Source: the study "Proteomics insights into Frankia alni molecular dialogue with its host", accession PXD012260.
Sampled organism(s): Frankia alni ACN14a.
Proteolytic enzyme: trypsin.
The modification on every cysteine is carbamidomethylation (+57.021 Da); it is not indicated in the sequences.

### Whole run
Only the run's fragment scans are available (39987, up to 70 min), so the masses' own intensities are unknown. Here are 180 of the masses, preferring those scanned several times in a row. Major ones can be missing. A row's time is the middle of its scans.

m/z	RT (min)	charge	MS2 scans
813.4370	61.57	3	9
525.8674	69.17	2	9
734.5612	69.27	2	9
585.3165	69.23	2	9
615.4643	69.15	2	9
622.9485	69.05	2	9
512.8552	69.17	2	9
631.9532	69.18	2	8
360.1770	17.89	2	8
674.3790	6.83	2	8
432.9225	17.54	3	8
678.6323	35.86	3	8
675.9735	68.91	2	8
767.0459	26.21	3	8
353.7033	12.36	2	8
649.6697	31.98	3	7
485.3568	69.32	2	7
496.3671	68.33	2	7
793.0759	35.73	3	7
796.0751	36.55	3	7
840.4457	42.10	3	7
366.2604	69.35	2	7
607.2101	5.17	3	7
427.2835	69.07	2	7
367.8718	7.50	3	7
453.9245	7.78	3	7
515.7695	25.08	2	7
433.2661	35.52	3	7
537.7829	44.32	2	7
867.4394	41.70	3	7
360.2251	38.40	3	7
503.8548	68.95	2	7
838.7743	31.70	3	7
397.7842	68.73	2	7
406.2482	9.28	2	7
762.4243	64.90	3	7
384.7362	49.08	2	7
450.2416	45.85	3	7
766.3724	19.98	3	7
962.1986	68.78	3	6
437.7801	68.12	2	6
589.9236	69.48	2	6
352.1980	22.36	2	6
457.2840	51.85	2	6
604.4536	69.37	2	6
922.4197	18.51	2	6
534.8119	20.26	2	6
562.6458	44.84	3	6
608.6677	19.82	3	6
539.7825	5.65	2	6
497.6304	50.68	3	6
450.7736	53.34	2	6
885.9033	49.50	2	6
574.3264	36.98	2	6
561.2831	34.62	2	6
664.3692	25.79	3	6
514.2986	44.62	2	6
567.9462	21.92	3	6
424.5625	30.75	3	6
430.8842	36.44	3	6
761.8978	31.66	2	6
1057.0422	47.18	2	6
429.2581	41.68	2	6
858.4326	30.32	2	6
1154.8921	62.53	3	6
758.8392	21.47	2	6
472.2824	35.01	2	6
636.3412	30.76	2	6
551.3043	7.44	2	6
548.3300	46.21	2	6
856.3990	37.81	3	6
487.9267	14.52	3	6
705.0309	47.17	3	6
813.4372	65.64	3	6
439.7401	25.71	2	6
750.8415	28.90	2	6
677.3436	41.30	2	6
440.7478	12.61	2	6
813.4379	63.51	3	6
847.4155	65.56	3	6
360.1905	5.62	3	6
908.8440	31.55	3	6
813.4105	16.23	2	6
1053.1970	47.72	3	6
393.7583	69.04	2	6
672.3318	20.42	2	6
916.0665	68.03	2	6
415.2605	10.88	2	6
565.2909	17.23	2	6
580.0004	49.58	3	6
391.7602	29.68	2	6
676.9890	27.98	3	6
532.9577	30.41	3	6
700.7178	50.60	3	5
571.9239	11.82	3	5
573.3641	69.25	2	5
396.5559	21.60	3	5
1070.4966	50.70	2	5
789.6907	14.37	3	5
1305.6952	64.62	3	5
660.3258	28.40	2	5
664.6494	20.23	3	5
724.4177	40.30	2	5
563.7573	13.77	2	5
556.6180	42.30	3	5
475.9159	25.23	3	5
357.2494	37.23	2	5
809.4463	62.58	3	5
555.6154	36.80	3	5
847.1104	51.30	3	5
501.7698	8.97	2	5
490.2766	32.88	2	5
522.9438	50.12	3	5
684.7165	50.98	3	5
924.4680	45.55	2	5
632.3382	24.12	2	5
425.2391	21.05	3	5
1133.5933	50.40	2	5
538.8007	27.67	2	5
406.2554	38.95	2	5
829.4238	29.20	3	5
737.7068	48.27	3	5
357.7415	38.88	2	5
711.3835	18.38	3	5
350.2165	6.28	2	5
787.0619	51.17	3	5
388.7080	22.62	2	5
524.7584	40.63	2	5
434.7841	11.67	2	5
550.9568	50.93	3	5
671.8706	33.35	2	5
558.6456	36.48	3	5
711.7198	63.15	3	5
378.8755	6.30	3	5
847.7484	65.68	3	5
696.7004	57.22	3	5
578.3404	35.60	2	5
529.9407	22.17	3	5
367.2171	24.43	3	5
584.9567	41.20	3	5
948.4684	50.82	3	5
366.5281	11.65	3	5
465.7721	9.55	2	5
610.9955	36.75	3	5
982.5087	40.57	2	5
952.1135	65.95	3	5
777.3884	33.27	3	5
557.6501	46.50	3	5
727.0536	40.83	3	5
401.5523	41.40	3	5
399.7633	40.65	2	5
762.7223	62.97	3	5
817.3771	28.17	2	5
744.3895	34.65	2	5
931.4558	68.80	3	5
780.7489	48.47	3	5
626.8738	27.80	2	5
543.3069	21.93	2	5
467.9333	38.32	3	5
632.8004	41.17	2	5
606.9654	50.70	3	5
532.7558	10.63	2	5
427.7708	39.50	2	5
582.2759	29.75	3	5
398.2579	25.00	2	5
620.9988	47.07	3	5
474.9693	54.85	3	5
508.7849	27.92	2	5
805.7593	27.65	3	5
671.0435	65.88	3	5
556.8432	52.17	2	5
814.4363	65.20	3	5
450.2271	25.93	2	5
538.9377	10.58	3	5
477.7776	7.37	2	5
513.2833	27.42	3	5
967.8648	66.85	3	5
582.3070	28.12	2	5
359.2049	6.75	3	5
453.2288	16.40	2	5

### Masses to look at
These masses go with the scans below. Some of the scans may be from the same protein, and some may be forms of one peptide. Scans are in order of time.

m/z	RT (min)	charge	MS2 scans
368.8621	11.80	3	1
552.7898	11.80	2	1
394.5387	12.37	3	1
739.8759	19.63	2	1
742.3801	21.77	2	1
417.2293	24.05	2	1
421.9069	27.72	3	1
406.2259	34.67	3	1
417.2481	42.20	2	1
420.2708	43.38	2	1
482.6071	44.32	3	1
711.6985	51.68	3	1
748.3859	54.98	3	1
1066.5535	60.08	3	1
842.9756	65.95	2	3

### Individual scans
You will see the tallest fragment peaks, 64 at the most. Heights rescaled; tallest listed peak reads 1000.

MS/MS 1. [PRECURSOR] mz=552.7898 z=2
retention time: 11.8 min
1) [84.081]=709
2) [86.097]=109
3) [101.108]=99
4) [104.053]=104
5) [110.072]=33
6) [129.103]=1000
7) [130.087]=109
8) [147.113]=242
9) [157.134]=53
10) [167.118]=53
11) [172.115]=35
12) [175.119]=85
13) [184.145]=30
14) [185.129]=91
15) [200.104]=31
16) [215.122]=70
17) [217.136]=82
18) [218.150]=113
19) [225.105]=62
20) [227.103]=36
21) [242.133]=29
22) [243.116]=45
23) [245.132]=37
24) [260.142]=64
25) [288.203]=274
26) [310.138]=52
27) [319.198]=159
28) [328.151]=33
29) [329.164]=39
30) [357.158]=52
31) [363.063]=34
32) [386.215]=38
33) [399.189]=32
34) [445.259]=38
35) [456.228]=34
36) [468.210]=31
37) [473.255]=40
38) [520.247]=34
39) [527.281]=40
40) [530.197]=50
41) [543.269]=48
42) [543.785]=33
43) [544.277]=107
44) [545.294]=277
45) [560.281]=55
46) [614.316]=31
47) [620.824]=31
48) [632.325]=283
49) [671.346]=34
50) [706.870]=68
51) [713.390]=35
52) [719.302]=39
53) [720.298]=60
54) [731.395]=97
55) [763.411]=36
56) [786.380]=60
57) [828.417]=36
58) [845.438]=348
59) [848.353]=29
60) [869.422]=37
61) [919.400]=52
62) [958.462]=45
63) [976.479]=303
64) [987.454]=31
Explained peaks: y(1) (147.113), y(2) (218.150), y(3) (319.198), y(5) (545.294), y(6) (632.325), y(7) (731.395), y(8) (845.438), y(9) (976.479), b(2) (260.142), b(4) (473.255), b(5) (560.281), b(7) (786.380), b(9) (958.462), y(1)-H2O (129.103), y(1)-NH3 (130.087), y(5)-H2O (527.281), y(6)-H2O (614.316), y(7)-H2O (713.390), y(8)-NH3 (828.417), b(2)-H2O (242.133), b(2)-NH3 (243.116), b(3)-NH3 (357.158), b(4)-NH3 (456.228), b(8)-H2O (869.422), a(1) (101.108), a(4) (445.259), p-H2O++ (543.785), p-NH3++ (544.277), int PE (227.103), int PET-H2O (310.138), int PET (328.151), int PETA (399.189), imm K-NH3 (84.081), imm M (104.053)
Interpretation: KMNVSPETAK
Estimated probability: 99%
Protein: Two component response regulator (FRAAL4532, Q0RH59)

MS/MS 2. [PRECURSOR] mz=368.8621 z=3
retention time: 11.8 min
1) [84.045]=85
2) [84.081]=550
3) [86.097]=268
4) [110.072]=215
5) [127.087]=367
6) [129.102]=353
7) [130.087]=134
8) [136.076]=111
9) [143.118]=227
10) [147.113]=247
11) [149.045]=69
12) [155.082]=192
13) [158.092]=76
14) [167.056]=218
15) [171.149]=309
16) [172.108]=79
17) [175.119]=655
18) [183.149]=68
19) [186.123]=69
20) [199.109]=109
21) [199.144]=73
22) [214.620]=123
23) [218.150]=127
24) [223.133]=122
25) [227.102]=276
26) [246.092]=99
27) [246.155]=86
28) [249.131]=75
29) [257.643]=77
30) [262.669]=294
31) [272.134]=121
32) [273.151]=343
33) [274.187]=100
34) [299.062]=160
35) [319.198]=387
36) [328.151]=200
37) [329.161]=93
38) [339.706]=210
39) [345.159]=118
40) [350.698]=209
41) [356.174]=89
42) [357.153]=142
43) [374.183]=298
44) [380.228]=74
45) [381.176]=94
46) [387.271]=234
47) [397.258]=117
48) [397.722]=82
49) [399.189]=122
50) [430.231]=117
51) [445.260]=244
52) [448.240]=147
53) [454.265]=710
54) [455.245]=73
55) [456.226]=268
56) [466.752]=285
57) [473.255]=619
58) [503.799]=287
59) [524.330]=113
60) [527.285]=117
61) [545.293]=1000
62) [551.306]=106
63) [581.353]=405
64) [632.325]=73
Same neutral mass as scan 1, in a different charge state and at about the same time. Shared peaks include scan 1's b(4), y(1), y(2), y(3), y(5) and y(6).
Explained peaks: y(1) (147.113), y(2) (218.150), y(3) (319.198), y(4) (448.240), y(5) (545.293), y(5)++ (273.151), y(6) (632.325), b(3) (374.183), b(4) (473.255), y(1)-H2O (129.102), y(1)-NH3 (130.087), y(4)-H2O (430.231), y(5)-H2O (527.285), b(3)-H2O (356.174), b(4)-H2O (455.245), b(4)-NH3 (456.226), b(5)-NH3++ (272.134), a(4) (445.260), int PET (328.151), int MNV (345.159), int PETA (399.189), imm E-H2O (84.045), imm K-NH3 (84.081)
Interpretation: KMNVSPETAK
Estimated probability: 99%
Protein: Two component response regulator (FRAAL4532, Q0RH59)

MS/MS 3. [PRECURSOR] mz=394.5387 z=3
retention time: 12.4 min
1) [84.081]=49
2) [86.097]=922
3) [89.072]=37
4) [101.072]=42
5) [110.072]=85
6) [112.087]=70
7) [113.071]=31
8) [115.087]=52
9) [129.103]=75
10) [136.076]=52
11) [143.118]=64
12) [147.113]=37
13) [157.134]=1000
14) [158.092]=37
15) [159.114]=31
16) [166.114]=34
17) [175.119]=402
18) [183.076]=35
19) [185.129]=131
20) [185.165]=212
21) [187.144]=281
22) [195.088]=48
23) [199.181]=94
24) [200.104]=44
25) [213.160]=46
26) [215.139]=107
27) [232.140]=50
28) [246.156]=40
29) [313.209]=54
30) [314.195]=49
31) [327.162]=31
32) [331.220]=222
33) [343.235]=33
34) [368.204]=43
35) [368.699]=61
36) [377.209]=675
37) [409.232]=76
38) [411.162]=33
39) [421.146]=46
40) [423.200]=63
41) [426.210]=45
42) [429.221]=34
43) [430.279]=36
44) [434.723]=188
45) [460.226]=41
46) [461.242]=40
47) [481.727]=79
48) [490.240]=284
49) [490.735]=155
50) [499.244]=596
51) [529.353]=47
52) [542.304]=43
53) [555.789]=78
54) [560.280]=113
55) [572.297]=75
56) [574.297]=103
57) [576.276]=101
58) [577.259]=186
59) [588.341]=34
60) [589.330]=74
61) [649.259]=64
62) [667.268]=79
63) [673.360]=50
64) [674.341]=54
Explained peaks: y(1) (175.119), y(2) (331.220), y(2)++ (166.114), y(6)++ (377.209), y(7)++ (434.723), y(8)++ (499.244), y(9)++ (555.789), b(2) (185.129), y(1)-NH3 (158.092), y(2)-H2O (313.209), y(2)-NH3 (314.195), y(3)-NH3 (429.221), y(4)-NH3 (542.304), y(6)-H2O++ (368.204), y(6)-NH3++ (368.699), y(7)-NH3++ (426.210), y(8)-H2O++ (490.240), y(8)-NH3++ (490.735), a(2) (157.134), int GH (195.088), int DGHL (423.200), imm L/I (86.097), imm H (110.072), imm R-NH3 (112.087)
Interpretation: AIEDGHLDRR
Estimated probability: 99%
Protein: Two component response regulator (FRAAL4532, Q0RH59)

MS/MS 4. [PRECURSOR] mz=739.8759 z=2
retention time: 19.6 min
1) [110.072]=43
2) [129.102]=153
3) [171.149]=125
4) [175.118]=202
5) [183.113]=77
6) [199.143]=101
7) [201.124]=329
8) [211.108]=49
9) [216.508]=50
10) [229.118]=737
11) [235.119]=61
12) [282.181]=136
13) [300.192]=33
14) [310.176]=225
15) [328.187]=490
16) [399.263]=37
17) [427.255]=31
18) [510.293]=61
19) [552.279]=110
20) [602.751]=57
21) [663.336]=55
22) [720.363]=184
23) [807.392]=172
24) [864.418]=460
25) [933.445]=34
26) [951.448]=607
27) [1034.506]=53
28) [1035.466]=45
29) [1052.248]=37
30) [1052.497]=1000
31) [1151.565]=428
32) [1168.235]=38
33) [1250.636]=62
Explained peaks: y(1) (175.118), y(7) (663.336), y(8) (720.363), y(9) (807.392), y(10) (864.418), y(11) (951.448), y(12) (1052.497), y(13) (1151.565), y(14) (1250.636), b(2) (229.118), b(3) (328.187), b(4) (427.255), y(11)-H2O (933.445), y(12)-NH3 (1035.466), b(2)-H2O (211.108), b(3)-H2O (310.176), b(5)-H2O (510.293), a(2) (201.124), a(3) (300.192), a(4) (399.263), int VV-CO (171.149), int VV (199.143)
Interpretation: EVVVTSGSGGTTTGAR
Estimated probability: 99%
Protein: Thymidylate kinase (tmk, Q0RBI3)

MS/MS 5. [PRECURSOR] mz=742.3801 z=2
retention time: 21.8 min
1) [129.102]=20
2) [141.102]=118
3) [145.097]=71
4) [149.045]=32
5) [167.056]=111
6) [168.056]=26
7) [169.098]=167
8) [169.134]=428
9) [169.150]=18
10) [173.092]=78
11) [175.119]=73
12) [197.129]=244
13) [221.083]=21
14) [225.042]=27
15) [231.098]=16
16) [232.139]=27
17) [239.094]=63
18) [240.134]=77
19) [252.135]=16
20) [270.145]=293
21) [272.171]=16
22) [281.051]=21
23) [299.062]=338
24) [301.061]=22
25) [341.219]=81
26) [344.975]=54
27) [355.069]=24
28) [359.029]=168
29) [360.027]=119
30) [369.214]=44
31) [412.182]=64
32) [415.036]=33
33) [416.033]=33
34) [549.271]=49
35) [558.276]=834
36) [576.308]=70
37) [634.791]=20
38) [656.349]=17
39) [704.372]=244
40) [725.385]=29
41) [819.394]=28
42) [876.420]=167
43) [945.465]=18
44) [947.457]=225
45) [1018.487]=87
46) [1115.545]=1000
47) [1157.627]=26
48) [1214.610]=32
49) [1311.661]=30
Explained peaks: y(1) (175.119), y(6) (576.308), y(8) (704.372), y(9) (819.394), y(10) (876.420), y(11) (947.457), y(12) (1018.487), y(13) (1115.545), y(13)++ (558.276), y(14) (1214.610), y(15) (1311.661), b(2) (173.092), b(3) (270.145), b(4) (369.214), y(13)-H2O++ (549.271), b(3)-H2O (252.135), a(2) (145.097), a(4) (341.219), int AP-CO (141.102), int AP (169.098), int PV-CO (169.134), int PV (197.129), int PAA (240.134), int PAAGD (412.182)
Interpretation: TAPVPAAGDGAGTTAAR
Estimated probability: 99%
Protein: tRNA-2-methylthio-N(6)-dimethylallyladenosine synthase (miaB, Q0RDX2)

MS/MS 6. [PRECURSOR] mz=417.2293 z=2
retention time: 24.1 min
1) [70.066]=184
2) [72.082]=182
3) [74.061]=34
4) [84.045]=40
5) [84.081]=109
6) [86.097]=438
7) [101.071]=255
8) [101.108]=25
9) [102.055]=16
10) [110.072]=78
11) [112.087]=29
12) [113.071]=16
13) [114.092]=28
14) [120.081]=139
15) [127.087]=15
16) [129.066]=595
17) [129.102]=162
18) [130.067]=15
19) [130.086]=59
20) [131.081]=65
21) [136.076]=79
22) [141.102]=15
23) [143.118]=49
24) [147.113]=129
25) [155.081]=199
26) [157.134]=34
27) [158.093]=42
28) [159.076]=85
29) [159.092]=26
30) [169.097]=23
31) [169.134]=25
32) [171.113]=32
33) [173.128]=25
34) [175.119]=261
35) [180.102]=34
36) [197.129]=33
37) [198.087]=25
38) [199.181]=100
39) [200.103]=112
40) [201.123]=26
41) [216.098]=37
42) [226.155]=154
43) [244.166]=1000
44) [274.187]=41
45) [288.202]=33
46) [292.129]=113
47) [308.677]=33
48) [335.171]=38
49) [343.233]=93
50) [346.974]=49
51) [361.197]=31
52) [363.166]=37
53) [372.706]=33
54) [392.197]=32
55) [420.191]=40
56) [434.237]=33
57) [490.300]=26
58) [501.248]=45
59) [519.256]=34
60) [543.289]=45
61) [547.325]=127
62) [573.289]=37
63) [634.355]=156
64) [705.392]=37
Explained peaks: y(1) (147.113), y(2) (244.166), y(3) (343.233), y(4) (490.300), y(5) (547.325), y(6) (634.355), y(7) (705.392), b(2) (129.066), b(3) (200.103), y(1)-H2O (129.102), y(1)-NH3 (130.086), y(2)-H2O (226.155), y(6)-H2O++ (308.677), y(8)-H2O++ (372.706), a(2) (101.071), int AS-CO (131.081), int AS (159.076), int VP-CO (169.134), int VP (197.129), int GAS-H2O (198.087), int GAS (216.098), int SGF (292.129), int ASGF (363.166), imm P (70.066), imm V (72.082), imm K-NH3 (84.081), imm K (101.108), imm F (120.081)
Interpretation: AGASGFVPK
Estimated probability: 99%
Protein: Two component response regulator (FRAAL4532, Q0RH59)

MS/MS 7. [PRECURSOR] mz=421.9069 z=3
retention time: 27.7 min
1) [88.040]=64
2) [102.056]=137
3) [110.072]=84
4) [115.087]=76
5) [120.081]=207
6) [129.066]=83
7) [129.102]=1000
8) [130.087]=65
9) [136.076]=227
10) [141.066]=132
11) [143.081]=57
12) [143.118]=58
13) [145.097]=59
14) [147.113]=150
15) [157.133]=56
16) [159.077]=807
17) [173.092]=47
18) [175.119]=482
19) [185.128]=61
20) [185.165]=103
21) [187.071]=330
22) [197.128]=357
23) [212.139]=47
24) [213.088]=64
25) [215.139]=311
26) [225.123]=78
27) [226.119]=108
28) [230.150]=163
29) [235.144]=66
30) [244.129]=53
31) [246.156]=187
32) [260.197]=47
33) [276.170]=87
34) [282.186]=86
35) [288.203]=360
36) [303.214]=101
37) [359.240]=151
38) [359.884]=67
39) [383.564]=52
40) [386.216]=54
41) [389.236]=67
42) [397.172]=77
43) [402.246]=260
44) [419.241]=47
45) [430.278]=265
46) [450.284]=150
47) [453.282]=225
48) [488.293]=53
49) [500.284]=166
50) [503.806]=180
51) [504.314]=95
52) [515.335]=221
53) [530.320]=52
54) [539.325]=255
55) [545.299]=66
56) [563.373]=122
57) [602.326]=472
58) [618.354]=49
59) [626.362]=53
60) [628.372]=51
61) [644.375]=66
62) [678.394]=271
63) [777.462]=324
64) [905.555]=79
Explained peaks: y(1) (175.119), y(2) (303.214), y(3) (450.284), y(4) (563.373), y(4)++ (282.186), y(5) (678.394), y(6) (777.462), y(6)++ (389.236), y(7) (905.555), y(7)++ (453.282), y(8)++ (503.806), y(9)++ (539.325), y(9)+++ (359.884), y(10)+++ (383.564), b(2) (187.071), b(5)++ (244.129), b(10)++ (545.299), y(9)-H2O++ (530.320), a(1) (88.040), a(2) (159.077), imm F (120.081)
Interpretation: DAATKVDLFKR
Estimated probability: 99%
Protein: Two component response regulator (FRAAL4532, Q0RH59)

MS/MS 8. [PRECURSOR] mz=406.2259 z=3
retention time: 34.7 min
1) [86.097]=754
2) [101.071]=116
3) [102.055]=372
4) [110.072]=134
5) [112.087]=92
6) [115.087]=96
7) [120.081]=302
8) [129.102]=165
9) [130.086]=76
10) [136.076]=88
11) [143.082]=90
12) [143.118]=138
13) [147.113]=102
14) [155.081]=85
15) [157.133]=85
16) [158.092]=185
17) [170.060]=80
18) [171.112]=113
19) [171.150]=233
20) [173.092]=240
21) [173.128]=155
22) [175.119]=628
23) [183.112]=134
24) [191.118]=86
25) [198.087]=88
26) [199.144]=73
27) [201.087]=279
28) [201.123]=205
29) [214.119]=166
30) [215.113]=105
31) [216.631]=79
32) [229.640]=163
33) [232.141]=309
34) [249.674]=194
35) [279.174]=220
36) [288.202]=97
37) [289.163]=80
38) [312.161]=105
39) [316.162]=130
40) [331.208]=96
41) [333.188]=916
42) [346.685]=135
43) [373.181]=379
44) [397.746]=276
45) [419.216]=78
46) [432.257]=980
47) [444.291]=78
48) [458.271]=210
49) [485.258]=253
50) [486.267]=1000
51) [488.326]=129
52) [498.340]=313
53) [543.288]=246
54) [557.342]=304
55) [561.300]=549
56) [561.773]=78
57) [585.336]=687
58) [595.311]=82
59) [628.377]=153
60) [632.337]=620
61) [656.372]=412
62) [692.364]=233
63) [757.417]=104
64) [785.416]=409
Explained peaks: y(1) (175.119), y(2) (232.141), y(3) (333.188), y(4) (432.257), y(4)++ (216.631), y(5) (561.300), y(6) (632.337), b(3) (373.181), b(4) (486.267), b(5) (585.336), b(6) (656.372), b(7) (785.416), y(1)-NH3 (158.092), y(2)-NH3 (215.113), y(3)-NH3 (316.162), y(5)-H2O (543.288), a(4) (458.271), a(5) (557.342), a(6) (628.377), a(7) (757.417), int VA-CO (143.118), int VA (171.112), int AE-CO (173.092), int VT-CO (173.128), int VT-H2O (183.112), int AE (201.087), int VT (201.123), imm L/I (86.097), imm E (102.055), imm R-NH3 (112.087)
Interpretation: TRDLVAEVTGR
Estimated probability: 99%
Protein: Secreted deacetylase (FRAAL1746, Q0RPY0)

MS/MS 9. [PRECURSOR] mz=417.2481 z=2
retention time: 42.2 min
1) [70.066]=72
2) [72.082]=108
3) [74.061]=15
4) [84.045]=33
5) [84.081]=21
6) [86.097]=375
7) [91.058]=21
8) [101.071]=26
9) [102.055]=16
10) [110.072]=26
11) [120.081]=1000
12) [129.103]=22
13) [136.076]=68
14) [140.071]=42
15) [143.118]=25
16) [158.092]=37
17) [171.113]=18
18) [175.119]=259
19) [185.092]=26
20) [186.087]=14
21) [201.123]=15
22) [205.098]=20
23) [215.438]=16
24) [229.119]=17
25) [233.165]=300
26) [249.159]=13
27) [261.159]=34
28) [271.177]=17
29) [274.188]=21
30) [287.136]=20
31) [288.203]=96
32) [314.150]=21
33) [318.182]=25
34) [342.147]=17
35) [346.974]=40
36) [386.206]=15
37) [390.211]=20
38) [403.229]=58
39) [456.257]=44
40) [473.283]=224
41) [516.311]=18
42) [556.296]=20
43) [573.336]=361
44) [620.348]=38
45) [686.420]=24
Explained peaks: y(1) (175.119), y(3) (403.229), y(4) (516.311), y(5) (573.336), y(6) (686.420), b(2) (261.159), b(3) (318.182), y(1)-NH3 (158.092), y(2)-NH3 (287.136), y(3)-NH3 (386.206), a(2) (233.165), int LG-CO (143.118), int LG (171.113), int VE-CO (201.123), int VE (229.119), imm V (72.082), imm E-H2O (84.045), imm L/I (86.097), imm E (102.055), imm F (120.081)
Interpretation: FLGIVER
Estimated probability: 99%
Protein: tRNA-2-methylthio-N(6)-dimethylallyladenosine synthase (miaB, Q0RDX2)

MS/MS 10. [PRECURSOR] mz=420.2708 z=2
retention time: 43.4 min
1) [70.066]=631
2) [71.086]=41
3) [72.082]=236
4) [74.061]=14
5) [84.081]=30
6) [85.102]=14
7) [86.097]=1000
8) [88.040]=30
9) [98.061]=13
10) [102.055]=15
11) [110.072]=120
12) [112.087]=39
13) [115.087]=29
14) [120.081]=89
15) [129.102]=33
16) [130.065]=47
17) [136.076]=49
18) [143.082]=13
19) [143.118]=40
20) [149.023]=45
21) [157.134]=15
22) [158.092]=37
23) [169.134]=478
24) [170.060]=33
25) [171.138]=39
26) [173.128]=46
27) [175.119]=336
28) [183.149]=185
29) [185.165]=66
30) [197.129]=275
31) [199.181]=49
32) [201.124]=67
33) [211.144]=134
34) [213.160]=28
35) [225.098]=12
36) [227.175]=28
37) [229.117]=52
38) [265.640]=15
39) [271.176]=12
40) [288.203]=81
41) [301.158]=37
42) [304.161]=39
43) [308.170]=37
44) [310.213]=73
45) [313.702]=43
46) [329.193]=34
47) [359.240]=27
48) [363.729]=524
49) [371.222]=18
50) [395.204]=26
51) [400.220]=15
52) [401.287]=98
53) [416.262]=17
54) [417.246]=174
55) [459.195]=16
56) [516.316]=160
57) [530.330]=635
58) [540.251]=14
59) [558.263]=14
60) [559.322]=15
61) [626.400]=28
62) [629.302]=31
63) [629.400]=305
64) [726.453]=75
Explained peaks: y(1) (175.119), y(2) (304.161), y(3) (417.246), y(4) (530.330), y(5) (629.400), y(6) (726.453), y(6)++ (363.729), b(2) (211.144), b(3) (310.213), y(1)-NH3 (158.092), y(3)-NH3 (400.220), a(2) (183.149), int PV-CO (169.134), int VL-CO (185.165), int PV (197.129), int LL-CO (199.181), int VL (213.160), int LL (227.175), imm P (70.066), imm V (72.082), imm L/I (86.097), imm E (102.055), imm R-NH3 (112.087)
Interpretation: LPVLLER
Estimated probability: 99%
Protein: tRNA-2-methylthio-N(6)-dimethylallyladenosine synthase (miaB, Q0RDX2)
Probably mixed in: AVHSYALDLLR (3+), giving y(2) (288.203), b(3) (308.170), b(4) (395.204), y(3) (401.287), y(4) (516.316), b(5) (558.263), b(6) (629.302)

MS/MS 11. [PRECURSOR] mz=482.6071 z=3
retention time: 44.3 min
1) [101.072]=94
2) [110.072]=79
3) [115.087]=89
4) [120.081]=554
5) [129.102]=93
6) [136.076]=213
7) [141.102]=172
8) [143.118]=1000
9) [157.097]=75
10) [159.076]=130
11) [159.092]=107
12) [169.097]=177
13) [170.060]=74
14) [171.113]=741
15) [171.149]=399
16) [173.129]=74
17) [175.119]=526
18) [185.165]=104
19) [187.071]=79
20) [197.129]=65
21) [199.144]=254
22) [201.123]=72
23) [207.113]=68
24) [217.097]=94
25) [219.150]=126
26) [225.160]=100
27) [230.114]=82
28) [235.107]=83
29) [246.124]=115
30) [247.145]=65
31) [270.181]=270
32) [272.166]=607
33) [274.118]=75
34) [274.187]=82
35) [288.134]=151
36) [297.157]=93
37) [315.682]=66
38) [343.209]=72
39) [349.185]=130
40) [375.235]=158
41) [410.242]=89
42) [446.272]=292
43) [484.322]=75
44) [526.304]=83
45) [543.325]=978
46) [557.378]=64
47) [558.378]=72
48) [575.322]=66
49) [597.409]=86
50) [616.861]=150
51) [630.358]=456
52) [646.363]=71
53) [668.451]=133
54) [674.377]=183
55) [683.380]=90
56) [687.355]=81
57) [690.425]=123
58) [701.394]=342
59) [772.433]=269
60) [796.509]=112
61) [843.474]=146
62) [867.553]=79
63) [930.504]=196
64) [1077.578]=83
Explained peaks: y(1) (175.119), y(2) (274.187), y(3) (375.235), y(4) (446.272), y(5) (543.325), y(5)++ (272.166), y(6) (630.358), y(6)++ (315.682), y(7) (701.394), y(8) (772.433), y(9) (843.474), y(10) (930.504), y(11) (1077.578), b(2) (171.113), b(3) (270.181), y(5)-NH3 (526.304), y(7)-H2O (683.380), a(2) (143.118), int PA-CO (141.102), int SA (159.076), int PA (169.097), int VV-CO (171.149), int TV-CO (173.129), int VV (199.144), int TV (201.123), int FS-CO (207.113), int FS-H2O (217.097), int VF-CO (219.150), int SAA (230.114), int FS (235.107), int VF (247.145), imm F (120.081)
Interpretation: AVVVFSAAASPATVR
Estimated probability: 99%
Protein: Two component response regulator (FRAAL4532, Q0RH59)

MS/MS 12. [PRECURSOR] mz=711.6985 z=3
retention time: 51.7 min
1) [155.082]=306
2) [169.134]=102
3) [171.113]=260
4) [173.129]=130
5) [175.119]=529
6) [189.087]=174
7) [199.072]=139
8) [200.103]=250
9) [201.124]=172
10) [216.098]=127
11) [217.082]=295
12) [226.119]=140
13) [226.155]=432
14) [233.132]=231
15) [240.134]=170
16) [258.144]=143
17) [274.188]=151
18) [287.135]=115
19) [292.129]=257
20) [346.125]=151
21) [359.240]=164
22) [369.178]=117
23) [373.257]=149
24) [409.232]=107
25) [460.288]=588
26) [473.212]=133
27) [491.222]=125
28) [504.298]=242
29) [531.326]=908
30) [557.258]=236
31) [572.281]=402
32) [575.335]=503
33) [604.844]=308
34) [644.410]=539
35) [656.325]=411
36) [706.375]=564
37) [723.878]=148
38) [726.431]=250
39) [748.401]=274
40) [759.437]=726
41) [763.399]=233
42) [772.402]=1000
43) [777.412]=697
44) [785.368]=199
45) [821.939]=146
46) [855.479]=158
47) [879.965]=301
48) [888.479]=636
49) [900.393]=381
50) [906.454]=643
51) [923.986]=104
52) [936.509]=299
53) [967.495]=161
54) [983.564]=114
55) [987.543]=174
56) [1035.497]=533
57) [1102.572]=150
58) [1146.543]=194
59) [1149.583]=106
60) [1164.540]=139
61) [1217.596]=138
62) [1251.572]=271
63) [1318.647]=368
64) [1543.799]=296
Explained peaks: y(1) (175.119), y(3) (359.240), y(4) (460.288), y(5) (531.326), y(6) (644.410), y(7) (759.437), y(8) (888.479), y(9) (987.543), y(10) (1102.572), y(11) (1217.596), y(12) (1318.647), y(13)++ (723.878), y(14) (1543.799), y(14)++ (772.402), y(15)++ (821.939), y(17)++ (923.986), y(18)++ (967.495), b(3) (200.103), b(4) (287.135), b(6) (491.222), b(12) (1146.543), y(14)-H2O++ (763.399), b(6)-H2O (473.212), b(7)-H2O (572.281), int TD-CO (189.087), int TD-H2O (199.072), int GAS (216.098), int TD (217.082), int PK (226.155), int SGF (292.129), int PKTDD (557.258), int PKTDDV (656.325)
Interpretation: AGASGFVPKTDDVEDLATAIR
Estimated probability: 99%
Protein: Two component response regulator (FRAAL4532, Q0RH59)

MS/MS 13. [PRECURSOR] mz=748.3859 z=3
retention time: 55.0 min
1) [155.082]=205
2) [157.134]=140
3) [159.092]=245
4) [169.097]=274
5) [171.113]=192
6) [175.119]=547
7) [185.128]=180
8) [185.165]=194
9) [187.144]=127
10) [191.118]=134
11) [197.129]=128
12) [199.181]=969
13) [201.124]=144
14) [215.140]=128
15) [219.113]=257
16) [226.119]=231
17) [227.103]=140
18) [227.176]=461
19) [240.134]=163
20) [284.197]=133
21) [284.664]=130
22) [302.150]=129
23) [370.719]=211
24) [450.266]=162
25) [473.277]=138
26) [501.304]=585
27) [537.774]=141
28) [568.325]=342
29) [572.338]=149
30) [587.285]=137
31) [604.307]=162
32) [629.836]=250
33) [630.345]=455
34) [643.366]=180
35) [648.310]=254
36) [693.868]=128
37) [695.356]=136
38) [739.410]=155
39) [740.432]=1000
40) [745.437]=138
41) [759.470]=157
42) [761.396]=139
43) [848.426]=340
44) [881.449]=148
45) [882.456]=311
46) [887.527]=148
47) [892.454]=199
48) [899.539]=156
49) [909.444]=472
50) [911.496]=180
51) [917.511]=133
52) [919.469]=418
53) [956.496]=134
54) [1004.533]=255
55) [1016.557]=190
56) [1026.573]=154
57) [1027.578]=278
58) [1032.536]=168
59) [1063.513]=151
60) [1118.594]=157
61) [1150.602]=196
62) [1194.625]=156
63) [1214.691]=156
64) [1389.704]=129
Explained peaks: y(1) (175.119), y(5) (648.310), y(6) (761.396), y(7) (848.426), y(8) (919.469), b(9) (909.444), b(11) (1063.513), a(9) (881.449), imm W (159.092), a(9) isotope (882.456)
Interpretation: AARPETGPEPGFLASITEGWR at M+1
Estimated probability: 90%
Protein: Thymidylate kinase (tmk, Q0RBI3)

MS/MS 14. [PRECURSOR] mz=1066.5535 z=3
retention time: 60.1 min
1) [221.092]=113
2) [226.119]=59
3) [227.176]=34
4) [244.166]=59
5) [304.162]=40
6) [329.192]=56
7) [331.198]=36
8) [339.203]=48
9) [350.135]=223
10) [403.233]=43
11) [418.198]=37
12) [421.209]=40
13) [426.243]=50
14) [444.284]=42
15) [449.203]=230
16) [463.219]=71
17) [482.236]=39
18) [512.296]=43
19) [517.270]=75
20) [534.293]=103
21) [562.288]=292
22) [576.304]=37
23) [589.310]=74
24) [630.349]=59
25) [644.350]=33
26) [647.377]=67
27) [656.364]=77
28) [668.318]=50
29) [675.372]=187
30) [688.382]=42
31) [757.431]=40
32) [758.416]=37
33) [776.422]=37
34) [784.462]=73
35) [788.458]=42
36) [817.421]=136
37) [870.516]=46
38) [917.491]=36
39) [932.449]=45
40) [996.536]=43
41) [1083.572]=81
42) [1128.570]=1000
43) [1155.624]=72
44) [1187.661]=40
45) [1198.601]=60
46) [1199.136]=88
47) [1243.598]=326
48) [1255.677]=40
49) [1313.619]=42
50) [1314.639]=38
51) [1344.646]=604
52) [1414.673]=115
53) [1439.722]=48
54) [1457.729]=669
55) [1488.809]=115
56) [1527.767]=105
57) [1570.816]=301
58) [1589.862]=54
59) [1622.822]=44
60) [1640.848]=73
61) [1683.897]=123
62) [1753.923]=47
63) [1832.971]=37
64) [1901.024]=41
Explained peaks: y(2) (244.166), y(3) (331.198), y(4) (444.284), y(6) (656.364), y(7) (784.462), y(9) (996.536), y(10) (1083.572), y(11) (1198.601), y(12) (1313.619), y(13) (1414.673), y(14) (1527.767), y(15) (1640.848), y(16) (1753.923), y(17) (1901.024), y(21)++ (1155.624), y(22)++ (1199.136), y(23)++ (1255.677), y(15)-H2O (1622.822), b(7)-H2O (482.236), b(8)-H2O (668.318)
Interpretation: AAAAGTGWISPQLAFLLLTDDSPDKPDLSPK at M+2
Estimated probability: 99%
Protein: Two component response regulator (FRAAL4532, Q0RH59)

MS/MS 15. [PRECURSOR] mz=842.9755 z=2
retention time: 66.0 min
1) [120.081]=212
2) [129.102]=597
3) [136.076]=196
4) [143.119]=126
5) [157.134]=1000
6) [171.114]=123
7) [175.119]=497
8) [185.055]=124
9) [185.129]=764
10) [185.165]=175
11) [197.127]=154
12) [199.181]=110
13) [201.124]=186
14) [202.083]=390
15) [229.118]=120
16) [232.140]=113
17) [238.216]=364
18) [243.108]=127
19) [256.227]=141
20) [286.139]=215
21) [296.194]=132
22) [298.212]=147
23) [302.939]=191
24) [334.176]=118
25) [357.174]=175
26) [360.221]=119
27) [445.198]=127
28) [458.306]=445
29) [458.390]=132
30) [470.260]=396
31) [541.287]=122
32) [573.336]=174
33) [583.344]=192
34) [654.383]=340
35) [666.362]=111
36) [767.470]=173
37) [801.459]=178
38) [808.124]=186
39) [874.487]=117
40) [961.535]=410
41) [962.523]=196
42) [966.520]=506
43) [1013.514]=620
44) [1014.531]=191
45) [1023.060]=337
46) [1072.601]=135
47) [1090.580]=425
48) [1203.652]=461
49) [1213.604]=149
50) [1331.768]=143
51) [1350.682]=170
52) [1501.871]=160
Explained peaks: nothing assigned
Interpretation: unassigned

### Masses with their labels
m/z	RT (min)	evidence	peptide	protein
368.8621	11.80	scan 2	KMNVSPETAK	Two component response regulator (Q0RH59)
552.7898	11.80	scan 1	KMNVSPETAK	Two component response regulator (Q0RH59)
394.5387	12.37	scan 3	AIEDGHLDRR	Two component response regulator (Q0RH59)
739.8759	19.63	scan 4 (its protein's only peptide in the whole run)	EVVVTSGSGGTTTGAR	tmk (rests on one peptide)
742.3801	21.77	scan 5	TAPVPAAGDGAGTTAAR	miaB
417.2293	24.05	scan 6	AGASGFVPK	Two component response regulator (Q0RH59)
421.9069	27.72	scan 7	DAATKVDLFKR	Two component response regulator (Q0RH59)
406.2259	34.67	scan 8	TRDLVAEVTGR	Secreted deacetylase (Q0RPY0)
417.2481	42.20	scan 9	FLGIVER	miaB
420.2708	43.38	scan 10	LPVLLER	miaB
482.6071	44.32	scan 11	AVVVFSAAASPATVR	Two component response regulator (Q0RH59)
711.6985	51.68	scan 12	AGASGFVPKTDDVEDLATAIR	Two component response regulator (Q0RH59)
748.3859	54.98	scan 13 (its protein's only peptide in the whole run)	AARPETGPEPGFLASITEGWR at M+1	tmk (rests on one peptide)
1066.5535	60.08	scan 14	AAAAGTGWISPQLAFLLLTDDSPDKPDLSPK at M+2	Two component response regulator (Q0RH59)
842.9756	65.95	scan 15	unknown	-

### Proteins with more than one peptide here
- Scans 1, 2, 3, 6, 7, 11, 12 and 14: 7 peptides of Two component response regulator (FRAAL4532, Q0RH59). These scans cover residues 86-100, 105-156, 176-185 and 201-221 of its 226 residues.
- Scans 4 and 13: 2 peptides of Thymidylate kinase (tmk, Q0RBI3). These scans cover residues 202-222 and 479-494 of its 679 residues.
- Scans 5, 9 and 10: 3 peptides of tRNA-2-methylthio-N(6)-dimethylallyladenosine synthase (miaB, Q0RDX2). These scans cover residues 111-117, 284-290 and 462-478 of its 497 residues.